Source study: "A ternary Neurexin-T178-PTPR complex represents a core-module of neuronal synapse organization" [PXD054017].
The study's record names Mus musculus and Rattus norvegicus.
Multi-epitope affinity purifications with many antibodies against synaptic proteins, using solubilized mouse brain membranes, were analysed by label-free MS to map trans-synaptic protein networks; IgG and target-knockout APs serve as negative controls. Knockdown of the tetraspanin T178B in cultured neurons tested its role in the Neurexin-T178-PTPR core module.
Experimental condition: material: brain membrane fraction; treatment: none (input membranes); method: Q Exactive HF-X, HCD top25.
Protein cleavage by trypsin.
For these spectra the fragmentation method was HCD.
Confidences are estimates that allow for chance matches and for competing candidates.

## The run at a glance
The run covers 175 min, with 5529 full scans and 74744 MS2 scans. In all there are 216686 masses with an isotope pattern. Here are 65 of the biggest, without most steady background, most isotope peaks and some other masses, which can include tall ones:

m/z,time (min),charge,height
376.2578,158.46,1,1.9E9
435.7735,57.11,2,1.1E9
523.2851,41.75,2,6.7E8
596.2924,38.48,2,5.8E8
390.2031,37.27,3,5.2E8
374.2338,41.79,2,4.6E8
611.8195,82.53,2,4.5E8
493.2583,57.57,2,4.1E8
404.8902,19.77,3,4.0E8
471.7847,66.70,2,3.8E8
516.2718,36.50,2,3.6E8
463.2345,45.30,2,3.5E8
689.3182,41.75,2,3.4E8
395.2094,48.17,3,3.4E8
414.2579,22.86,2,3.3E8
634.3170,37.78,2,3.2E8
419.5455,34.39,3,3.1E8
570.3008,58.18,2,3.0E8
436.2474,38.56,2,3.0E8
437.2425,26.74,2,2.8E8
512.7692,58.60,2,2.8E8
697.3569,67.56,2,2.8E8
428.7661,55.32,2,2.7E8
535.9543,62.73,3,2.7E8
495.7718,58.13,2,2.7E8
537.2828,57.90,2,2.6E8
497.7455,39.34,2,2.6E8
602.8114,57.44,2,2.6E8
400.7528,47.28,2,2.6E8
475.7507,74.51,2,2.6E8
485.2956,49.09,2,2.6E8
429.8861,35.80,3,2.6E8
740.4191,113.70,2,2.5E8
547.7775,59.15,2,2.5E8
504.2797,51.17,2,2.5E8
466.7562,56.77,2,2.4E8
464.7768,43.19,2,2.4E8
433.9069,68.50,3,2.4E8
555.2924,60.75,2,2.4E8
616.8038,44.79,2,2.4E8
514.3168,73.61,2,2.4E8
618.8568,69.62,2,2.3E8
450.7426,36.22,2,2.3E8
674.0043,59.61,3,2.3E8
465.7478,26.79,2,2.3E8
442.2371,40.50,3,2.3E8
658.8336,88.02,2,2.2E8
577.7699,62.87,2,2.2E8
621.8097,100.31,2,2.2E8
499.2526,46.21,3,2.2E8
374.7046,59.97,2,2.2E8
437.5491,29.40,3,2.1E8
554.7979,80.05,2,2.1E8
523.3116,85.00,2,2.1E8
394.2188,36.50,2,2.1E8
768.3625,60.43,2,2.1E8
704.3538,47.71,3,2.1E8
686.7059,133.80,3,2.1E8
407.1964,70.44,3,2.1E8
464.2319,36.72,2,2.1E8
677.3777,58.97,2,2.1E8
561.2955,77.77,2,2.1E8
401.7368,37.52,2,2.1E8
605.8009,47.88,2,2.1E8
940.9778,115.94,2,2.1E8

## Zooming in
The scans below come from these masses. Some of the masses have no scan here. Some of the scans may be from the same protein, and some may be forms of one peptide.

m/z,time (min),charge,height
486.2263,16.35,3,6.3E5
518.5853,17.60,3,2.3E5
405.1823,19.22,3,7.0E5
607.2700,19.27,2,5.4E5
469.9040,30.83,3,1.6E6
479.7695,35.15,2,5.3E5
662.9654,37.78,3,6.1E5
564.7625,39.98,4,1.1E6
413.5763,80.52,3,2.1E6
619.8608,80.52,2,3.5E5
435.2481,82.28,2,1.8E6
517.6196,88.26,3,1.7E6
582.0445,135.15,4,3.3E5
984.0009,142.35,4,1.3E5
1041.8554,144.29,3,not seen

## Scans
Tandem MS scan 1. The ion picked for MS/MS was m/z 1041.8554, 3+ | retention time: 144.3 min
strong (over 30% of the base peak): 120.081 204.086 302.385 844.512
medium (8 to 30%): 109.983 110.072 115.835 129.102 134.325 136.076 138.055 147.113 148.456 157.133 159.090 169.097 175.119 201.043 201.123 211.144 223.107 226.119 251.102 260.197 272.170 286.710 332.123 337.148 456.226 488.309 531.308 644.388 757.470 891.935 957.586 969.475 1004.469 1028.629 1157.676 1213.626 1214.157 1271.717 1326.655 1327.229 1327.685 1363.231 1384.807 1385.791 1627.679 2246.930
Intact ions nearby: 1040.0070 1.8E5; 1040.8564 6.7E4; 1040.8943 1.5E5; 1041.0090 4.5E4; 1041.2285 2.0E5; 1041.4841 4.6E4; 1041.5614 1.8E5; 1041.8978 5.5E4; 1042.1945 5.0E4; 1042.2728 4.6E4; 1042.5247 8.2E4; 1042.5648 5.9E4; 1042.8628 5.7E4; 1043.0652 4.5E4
What each peak is: y1 175.119 | y2 272.170 | y4 531.308 | y5 644.388 | y6 757.470 | y7 844.512 | y8 957.586 | y9 1028.629 | y12 1271.717 | y13 1384.807 | b3-H2O 332.123 | imm H 110.072 | imm F 120.081 | imm Y 136.076 | y13 M+1 1385.791
Best hit: DSFSGLSTDMHDYGLIIDGAALSLIMKPR
Probability correct: 90%
Protein: Phospholipid-transporting ATPase IH (Atp11a, P98197)

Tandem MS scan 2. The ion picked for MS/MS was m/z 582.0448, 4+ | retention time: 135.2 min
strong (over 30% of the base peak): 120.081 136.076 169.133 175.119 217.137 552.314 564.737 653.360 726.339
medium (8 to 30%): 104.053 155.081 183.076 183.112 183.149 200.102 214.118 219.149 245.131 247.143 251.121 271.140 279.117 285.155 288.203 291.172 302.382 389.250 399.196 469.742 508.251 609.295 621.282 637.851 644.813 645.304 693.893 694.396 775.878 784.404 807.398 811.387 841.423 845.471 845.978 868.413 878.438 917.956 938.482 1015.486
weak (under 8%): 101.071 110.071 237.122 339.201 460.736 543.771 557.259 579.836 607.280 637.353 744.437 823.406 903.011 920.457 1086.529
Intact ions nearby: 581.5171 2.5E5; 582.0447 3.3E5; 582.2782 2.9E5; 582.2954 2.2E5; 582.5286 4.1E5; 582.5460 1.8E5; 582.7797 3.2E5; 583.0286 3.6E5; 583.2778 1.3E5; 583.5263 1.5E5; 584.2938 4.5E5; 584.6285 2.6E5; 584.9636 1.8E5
What each peak is: y1 175.119 | y4 557.259 | y6 807.398 | y7 878.438 | y8 1015.486 | y8 2+ 508.251 | y9 1086.529 | y9 2+ 543.771 | y10 2+ 609.295 | y11 2+ 644.813 | y12 2+ 726.339 | y13 2+ 775.878 | y14 2+ 811.387 | y15 2+ 868.413 | y16 2+ 917.956 | b2 245.131 | a2 217.137 | internal-VN 214.118 | internal-FV-CO 219.149 | internal-FV 247.143 | internal-MF-CO 251.121 | internal-MF 279.117 | internal-VNA 285.155 | imm M 104.053 | imm H 110.071 | imm F 120.081 | imm Y 136.076 | y11 2+ M+1 645.304
Best hit: IMFVVNAVYAMAHALHNMHR
Probability correct: 99%
Protein: Metabotropic glutamate receptor 2 (Grm2, Q14BI2)

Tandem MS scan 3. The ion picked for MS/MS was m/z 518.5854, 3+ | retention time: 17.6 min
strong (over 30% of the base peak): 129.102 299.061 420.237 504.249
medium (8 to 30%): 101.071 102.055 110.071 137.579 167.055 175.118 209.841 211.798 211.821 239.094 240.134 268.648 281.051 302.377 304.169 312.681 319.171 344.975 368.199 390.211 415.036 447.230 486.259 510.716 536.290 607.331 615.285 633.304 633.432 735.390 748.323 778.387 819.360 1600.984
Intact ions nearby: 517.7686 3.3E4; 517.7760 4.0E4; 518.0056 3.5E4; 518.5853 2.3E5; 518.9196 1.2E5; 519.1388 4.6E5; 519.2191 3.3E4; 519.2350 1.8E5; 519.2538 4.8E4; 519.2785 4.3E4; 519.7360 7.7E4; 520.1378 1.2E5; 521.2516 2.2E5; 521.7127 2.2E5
What each peak is: y1 175.118 | y3 319.171 | y4 390.211 | y5 447.230 | y6 504.249 | y7 633.304 | y8 748.323 | y9 819.360 | b4 536.290 | b4 2+ 268.648 | b5 607.331 | b5 2+ 304.169 | b6 735.390 | b6 2+ 368.199 | y7-H2O 615.285 | imm Q 101.071 | imm E 102.055 | imm H 110.071
Best hit: RHLEAQADEGGAGSR
Probability correct: 99%
Protein: Anoctamin-8 (Ano8, Q6PB70)

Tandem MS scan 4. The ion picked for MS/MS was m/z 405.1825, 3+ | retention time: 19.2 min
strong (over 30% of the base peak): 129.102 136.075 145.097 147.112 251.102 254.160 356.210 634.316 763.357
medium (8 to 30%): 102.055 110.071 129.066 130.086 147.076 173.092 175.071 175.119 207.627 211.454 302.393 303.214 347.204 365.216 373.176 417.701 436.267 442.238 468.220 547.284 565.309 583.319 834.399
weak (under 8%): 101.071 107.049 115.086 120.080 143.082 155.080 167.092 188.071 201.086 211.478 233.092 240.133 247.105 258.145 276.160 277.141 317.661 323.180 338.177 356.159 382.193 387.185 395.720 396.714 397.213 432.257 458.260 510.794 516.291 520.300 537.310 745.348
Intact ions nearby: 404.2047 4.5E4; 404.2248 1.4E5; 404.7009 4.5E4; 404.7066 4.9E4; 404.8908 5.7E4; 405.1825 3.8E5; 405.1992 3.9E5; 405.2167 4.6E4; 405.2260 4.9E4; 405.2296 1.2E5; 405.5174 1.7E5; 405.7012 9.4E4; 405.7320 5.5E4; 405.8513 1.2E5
What each peak is: y1 175.119 | y2 303.214 | y3 432.257 | y4 547.284 | y5 634.316 | y5 2+ 317.661 | y6 763.357 | y7 834.399 | y7 2+ 417.701 | y8 2+ 468.220 | y3-H2O 2+ 207.627 | y6-H2O 745.348 | y6-H2O 2+ 373.176 | a2 251.102 | imm E 102.055 | imm Y 136.075
Best hit: DYTAESDEKR
Probability correct: 99%
Protein: Protein Aster-B (Gramd1b, Q80TI0)

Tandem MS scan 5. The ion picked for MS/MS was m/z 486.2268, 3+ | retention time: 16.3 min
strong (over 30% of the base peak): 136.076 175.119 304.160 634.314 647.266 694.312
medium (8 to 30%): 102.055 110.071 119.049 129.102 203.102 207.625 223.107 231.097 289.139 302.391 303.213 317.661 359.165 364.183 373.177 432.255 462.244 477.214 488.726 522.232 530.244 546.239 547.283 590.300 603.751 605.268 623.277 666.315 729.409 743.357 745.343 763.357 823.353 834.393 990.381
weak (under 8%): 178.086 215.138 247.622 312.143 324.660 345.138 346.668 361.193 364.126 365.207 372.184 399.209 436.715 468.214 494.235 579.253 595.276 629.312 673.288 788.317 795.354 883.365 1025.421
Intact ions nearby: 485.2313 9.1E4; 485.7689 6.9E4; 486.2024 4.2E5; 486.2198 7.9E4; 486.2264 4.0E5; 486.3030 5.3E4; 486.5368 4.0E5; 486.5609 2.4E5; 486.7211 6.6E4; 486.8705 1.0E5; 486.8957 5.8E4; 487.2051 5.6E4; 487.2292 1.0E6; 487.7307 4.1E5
Relative to scan 4, this peptide measures about 243.13 Da heavier. Shared peaks include scan 4's y1, y2, y3, y4, y5, y5 2+, y6 and y7.
What each peak is: y1 175.119 | y2 303.213 | y3 432.255 | y4 547.283 | y5 634.314 | y5 2+ 317.661 | y6 763.357 | y7 834.393 | b3 359.165 | b4 522.232 | b5 623.277 | b5 2+ 312.143 | b6 694.312 | b7 823.353 | b9 1025.421 | y3-H2O 2+ 207.625 | y6-H2O 745.343 | y6-H2O 2+ 373.177 | b5-H2O 605.268 | a4 494.235 | a5 595.276 | a6 666.315 | a7 795.354 | imm E 102.055 | imm Y 136.076
Best hit: SRDYTAESDEKR
Probability correct: 99%
Protein: Protein Aster-B (Gramd1b, Q80TI0)

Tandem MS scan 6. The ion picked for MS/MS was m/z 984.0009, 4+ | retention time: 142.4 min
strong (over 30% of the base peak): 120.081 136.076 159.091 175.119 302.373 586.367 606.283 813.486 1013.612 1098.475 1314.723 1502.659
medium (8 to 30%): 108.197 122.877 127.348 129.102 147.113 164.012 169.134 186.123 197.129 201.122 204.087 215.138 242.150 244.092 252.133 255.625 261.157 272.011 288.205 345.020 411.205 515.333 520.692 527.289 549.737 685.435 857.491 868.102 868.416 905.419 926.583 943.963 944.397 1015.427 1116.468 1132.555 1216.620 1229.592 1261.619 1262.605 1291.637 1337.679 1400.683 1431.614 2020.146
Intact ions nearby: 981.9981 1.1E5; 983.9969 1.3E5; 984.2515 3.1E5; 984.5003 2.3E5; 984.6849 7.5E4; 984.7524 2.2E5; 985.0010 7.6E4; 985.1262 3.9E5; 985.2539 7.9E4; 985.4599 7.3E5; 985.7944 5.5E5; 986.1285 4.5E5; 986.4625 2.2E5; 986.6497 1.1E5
What each peak is: y1 175.119 | y2 288.205 | y4 515.333 | y5 586.367 | y6 685.435 | y7 813.486 | y8 926.583 | y9 1013.612 | y12 1314.723 | b8 944.397 | b9 1015.427 | b10 1116.468 | b11 1229.592 | b13 1431.614 | b14 1502.659 | b10-H2O 1098.475 | b10-H2O 2+ 549.737 | b11-H2O 2+ 606.283 | internal-TL-H2O 197.129 | internal-LS 201.122 | internal-TL 215.138 | internal-IQ 242.150 | imm Y 136.076
Best hit: HIC[Propionamide]PDGSYATLSDAPTAITGVIGGSYSDVSIQVANLLR
Probability correct: 35%
Also possible: another sequence or form [65%]
Protein: Metabotropic glutamate receptor 2 (Grm2, Q14BI2), if the peptide is right

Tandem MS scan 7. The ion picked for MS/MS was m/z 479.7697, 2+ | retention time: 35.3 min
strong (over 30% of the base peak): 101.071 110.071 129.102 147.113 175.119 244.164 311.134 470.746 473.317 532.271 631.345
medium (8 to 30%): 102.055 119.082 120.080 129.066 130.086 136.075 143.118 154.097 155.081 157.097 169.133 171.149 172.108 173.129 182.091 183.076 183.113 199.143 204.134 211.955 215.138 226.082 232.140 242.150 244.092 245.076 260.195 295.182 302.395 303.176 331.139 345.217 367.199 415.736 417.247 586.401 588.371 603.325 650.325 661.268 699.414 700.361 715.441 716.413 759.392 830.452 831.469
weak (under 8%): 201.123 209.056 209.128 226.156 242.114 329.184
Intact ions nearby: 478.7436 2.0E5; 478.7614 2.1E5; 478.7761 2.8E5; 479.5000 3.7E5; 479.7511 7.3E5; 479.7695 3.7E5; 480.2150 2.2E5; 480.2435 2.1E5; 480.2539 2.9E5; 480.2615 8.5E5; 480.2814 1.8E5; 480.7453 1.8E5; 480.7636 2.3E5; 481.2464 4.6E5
What each peak is: y1 147.113 | y4 473.317 | y5 586.401 | y6 715.441 | y7 2+ 415.736 | b2 129.066 | b3 244.092 | y1-H2O 129.102 | y1-NH3 130.086 | b3-H2O 226.082 | a2 101.071 | imm E 102.055
Best hit: GADELGLRK
Probability correct: 99%
Protein: Anoctamin-8 (Ano8, Q6PB70)

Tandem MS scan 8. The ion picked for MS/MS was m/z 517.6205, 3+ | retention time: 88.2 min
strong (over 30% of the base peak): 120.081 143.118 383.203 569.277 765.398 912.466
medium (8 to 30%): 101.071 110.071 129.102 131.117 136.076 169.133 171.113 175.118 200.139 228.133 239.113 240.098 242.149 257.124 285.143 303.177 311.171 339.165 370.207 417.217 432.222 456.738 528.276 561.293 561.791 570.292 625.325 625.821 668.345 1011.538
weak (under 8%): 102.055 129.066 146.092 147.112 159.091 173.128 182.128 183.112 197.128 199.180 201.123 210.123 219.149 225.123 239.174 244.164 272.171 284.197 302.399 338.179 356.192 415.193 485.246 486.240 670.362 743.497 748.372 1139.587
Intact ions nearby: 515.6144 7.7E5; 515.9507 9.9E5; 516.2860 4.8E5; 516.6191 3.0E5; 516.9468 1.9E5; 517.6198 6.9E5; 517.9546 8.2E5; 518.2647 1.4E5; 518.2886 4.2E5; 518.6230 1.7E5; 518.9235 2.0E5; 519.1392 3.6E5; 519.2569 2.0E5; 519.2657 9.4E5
What each peak is: y1 175.118 | y2 303.177 | y3 432.222 | y4 569.277 | y4 2+ 285.143 | y5 668.345 | y6 765.398 | y6 2+ 383.203 | y7 912.466 | y7 2+ 456.738 | y8 1011.538 | y9 1139.587 | b2 171.113 | b3 284.197 | y3-NH3 415.193 | y6-NH3 748.372 | y9-H2O 2+ 561.293 | y9-NH3 2+ 561.791 | y10-H2O 2+ 625.325 | y10-NH3 2+ 625.821 | a2 143.118 | internal-PV-CO 169.133 | internal-PV 197.128 | internal-QV-CO 200.139 | internal-QV 228.133 | internal-IQ 242.149 | internal-QQ 257.124 | internal-QQV 356.192 | internal-IQQ 370.207 | imm Q 101.071 | imm E 102.055 | imm H 110.071 | imm F 120.081
Best hit: GIIQQVFPVHEQR
Probability correct: 99%
Protein: Anoctamin-8 (Ano8, Q6PB70)

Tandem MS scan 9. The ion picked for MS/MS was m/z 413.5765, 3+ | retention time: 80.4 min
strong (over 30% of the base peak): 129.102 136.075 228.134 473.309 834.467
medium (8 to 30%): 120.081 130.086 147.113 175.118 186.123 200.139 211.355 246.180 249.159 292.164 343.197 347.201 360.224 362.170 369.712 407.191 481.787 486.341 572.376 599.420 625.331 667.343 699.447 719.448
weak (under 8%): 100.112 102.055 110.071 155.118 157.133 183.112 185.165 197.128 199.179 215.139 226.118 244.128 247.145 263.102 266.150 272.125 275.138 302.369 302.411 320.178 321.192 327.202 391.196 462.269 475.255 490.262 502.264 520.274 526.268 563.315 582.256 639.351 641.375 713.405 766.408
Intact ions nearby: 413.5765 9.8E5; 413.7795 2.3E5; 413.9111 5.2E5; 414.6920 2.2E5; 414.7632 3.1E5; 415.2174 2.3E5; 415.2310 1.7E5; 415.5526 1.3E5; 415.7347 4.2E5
What each peak is: y1 147.113 | y2 246.180 | y3 360.224 | y4 473.309 | y5 572.376 | y6 719.448 | y7 834.467 | y8 2+ 481.787 | y9 2+ 563.315 | b4 520.274 | b5 667.343 | b6 766.408 | y1-H2O 129.102 | y1-NH3 130.086 | y3-NH3 343.197 | b4-H2O 502.264 | a2 249.159 | a5 639.351 | internal-LN-CO 200.139 | internal-LN 228.134 | internal-KD 244.128 | internal-FV 247.145 | internal-DF 263.102 | internal-YK 292.164 | internal-VLN 327.202 | internal-DFV 362.170 | internal-KDF 391.196 | internal-YKD 407.191 | internal-DFVL 475.255 | internal-KDFV 490.262 | imm F 120.081 | imm Y 136.075
Best hit: LYKDFVLNVK
Probability correct: 99%
Protein: Metabotropic glutamate receptor 2 (Grm2, Q14BI2)

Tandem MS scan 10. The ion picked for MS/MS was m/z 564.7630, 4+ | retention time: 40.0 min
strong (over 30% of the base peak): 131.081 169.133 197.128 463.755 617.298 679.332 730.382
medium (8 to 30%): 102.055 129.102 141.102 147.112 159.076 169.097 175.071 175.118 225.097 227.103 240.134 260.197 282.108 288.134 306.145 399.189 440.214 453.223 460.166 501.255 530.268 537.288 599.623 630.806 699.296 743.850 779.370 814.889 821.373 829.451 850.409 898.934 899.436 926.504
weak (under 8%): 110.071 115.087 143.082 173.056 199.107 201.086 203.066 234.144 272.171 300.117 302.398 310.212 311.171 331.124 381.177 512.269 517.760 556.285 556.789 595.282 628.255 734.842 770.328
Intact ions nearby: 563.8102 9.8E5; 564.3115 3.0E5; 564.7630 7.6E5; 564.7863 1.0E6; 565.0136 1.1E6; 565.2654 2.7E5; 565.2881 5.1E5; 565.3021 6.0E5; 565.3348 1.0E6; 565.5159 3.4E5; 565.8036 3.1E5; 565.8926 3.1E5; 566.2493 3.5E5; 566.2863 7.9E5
What each peak is: y2 272.171 | y5 537.288 | y9 2+ 517.760 | y11 2+ 630.806 | y12 2+ 679.332 | y12 3+ 453.223 | y13 2+ 743.850 | y14 2+ 779.370 | y15 2+ 814.889 | y16 2+ 850.409 | y17 2+ 898.934 | y17 3+ 599.623 | b2 159.076 | b4 331.124 | b5 460.166 | b7 628.255 | b8 699.296 | b9 770.328 | y13-H2O 2+ 734.842 | a2 131.081 | internal-PAA 240.134 | internal-PAAA 311.171 | internal-PAAAE 440.214 | internal-PRPED 595.282 | imm E 102.055 | imm H 110.071 | y17 2+ M+1 899.436
Best hit: SAGDEPAAAEPEPRPEDAGHRP
Probability correct: 99%
Protein: Anoctamin-8 (Ano8, Q6PB70)
Further peaks fit a co-eluting peptide: DSPVLSNSGPR (2+), giving y1 175.118 | b2 203.066 | b3 300.117 | b4 399.189 | b5 512.269 | y5 530.268 | y6 617.298 | y7 730.382 | y8 829.451 | y9 926.504

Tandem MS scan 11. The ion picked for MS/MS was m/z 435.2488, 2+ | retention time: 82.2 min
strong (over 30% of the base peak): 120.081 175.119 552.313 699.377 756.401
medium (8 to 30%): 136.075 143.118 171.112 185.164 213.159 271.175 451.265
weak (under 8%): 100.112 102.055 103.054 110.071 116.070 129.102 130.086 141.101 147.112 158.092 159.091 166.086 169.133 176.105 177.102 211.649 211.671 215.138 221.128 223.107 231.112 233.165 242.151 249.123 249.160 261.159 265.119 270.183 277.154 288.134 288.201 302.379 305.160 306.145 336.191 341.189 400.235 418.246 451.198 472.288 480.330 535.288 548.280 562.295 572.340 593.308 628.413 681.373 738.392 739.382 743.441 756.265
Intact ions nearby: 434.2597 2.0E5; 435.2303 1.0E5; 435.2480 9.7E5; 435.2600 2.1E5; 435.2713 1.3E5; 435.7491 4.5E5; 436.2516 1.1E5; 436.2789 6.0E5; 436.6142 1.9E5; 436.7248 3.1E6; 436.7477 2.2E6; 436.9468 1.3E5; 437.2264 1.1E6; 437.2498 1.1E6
What each peak is: y1 175.119 | y2 288.201 | y3 451.265 | y4 552.313 | y5 699.377 | y6 756.401 | b2 171.112 | y1-NH3 158.092 | y2-NH3 271.175 | y4-NH3 535.288 | y5-H2O 681.373 | y5-H2O 2+ 341.189 | y6-H2O 738.392 | y6-NH3 739.382 | a2 143.118 | internal-FT-CO 221.128 | internal-FT-H2O 231.112 | internal-FT 249.123 | internal-YL-CO 249.160 | internal-TY 265.119 | internal-YL 277.154 | internal-GFT-H2O 288.134 | internal-GFT 306.145 | imm F 120.081 | imm Y 136.075
Best hit: LGFTYLR
Probability correct: 98%
Protein: Phospholipid-transporting ATPase IH (Atp11a, P98197)

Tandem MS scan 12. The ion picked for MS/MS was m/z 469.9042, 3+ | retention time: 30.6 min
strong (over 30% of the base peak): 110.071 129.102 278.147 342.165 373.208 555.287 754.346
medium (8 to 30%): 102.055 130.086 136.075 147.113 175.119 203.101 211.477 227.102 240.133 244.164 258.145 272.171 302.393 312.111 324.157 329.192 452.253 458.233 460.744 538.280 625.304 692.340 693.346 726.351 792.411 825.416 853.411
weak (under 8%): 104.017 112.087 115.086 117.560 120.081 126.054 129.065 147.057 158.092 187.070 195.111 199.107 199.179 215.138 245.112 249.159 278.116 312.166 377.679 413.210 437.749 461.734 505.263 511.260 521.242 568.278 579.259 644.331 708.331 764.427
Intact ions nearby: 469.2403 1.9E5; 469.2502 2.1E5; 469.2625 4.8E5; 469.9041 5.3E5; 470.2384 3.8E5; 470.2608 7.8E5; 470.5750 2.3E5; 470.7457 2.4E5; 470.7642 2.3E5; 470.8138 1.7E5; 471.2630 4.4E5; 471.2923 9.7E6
What each peak is: y1 175.119 | y2 272.171 | y3 329.192 | y4 458.233 | y5 555.287 | y5 2+ 278.147 | b5 511.260 | b6 568.278 | b7 625.304 | b8 754.346 | b8 2+ 377.679 | b9 853.411 | y1-NH3 158.092 | y3-NH3 312.166 | a8 726.351 | a9 825.416 | imm E 102.055 | imm R-NH3 112.087
Best hit: RPAGEGGEVPEGPR
Probability correct: 99%
Protein: Anoctamin-8 (Ano8, Q6PB70)

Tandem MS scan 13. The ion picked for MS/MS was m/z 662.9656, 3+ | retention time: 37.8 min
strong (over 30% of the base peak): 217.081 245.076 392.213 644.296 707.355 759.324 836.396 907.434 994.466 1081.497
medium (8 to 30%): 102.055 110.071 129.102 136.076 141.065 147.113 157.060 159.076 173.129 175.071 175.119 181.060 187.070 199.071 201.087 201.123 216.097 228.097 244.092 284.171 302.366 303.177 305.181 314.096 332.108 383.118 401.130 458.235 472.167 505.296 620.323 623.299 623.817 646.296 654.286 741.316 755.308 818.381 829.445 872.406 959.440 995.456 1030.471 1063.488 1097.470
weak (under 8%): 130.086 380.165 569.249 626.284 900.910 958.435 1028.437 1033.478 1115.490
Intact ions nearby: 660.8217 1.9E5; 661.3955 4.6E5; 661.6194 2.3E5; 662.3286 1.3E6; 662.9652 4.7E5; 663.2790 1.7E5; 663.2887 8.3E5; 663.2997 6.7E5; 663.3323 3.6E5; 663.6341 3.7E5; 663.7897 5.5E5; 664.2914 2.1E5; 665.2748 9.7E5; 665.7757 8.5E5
What each peak is: y1 147.113 | y2 284.171 | y4 458.235 | y6 644.296 | y7 759.324 | y7 2+ 380.165 | y8 872.406 | y9 959.440 | y10 1030.471 | y17 2+ 900.910 | y18 2+ 958.435 | b2 187.070 | b3 244.092 | b7 755.308 | b10 1028.437 | y1-H2O 129.102 | y1-NH3 130.086 | y6-H2O 626.284 | y7-H2O 741.316 | b11-H2O 1097.470 | a2 159.076 | a3 216.097 | imm E 102.055 | imm H 110.071
Best hit: ADGTC[Propionamide]HVTTASLDGESSHK
Probability correct: 70%
Also possible: another sequence or form [30%]
Protein: Phospholipid-transporting ATPase IH (Atp11a, P98197), if the peptide is right

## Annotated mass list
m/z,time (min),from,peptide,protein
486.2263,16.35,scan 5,SRDYTAESDEKR,Gramd1b
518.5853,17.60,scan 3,RHLEAQADEGGAGSR,Ano8
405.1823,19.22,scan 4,DYTAESDEKR,Gramd1b
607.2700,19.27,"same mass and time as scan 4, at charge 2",DYTAESDEKR,Gramd1b
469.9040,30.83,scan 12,RPAGEGGEVPEGPR,Ano8
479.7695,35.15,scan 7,GADELGLRK,Ano8
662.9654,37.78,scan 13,ADGTC[Propionamide]HVTTASLDGESSHK (uncertain),"Atp11a, if the peptide is right"
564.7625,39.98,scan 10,SAGDEPAAAEPEPRPEDAGHRP,Ano8
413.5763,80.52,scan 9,LYKDFVLNVK,Grm2
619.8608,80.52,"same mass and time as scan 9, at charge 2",LYKDFVLNVK,Grm2
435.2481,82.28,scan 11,LGFTYLR,Atp11a
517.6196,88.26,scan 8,GIIQQVFPVHEQR,Ano8
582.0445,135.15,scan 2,IMFVVNAVYAMAHALHNMHR,Grm2
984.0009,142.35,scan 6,HIC[Propionamide]PDGSYATLSDAPTAITGVIGGSYSDVSIQVANLLR (only a guess),"Grm2, if the peptide is right"
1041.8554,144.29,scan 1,DSFSGLSTDMHDYGLIIDGAALSLIMKPR,Atp11a

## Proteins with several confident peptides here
- Scans 1 and 11: 2 peptides of Phospholipid-transporting ATPase IH (Atp11a, P98197). These scans cover residues 523-529 and 746-774 of its 1187 residues. Scan 13 may belong here too.
- Scans 2 and 9: 2 peptides of Metabotropic glutamate receptor 2 (Grm2, Q14BI2). These scans cover residues 378-397 and 418-427 of its 872 residues. Scan 6 may belong here too.
- Scans 3, 7, 8, 10 and 12: 5 peptides of Anoctamin-8 (Ano8, Q6PB70). These scans cover residues 121-129, 203-215, 525-539, 564-577 and 1039-1060 of its 1060 residues.
- Scans 4 and 5: 2 peptides of Protein Aster-B (Gramd1b, Q80TI0). These scans cover residues 723-734 of its 738 residues.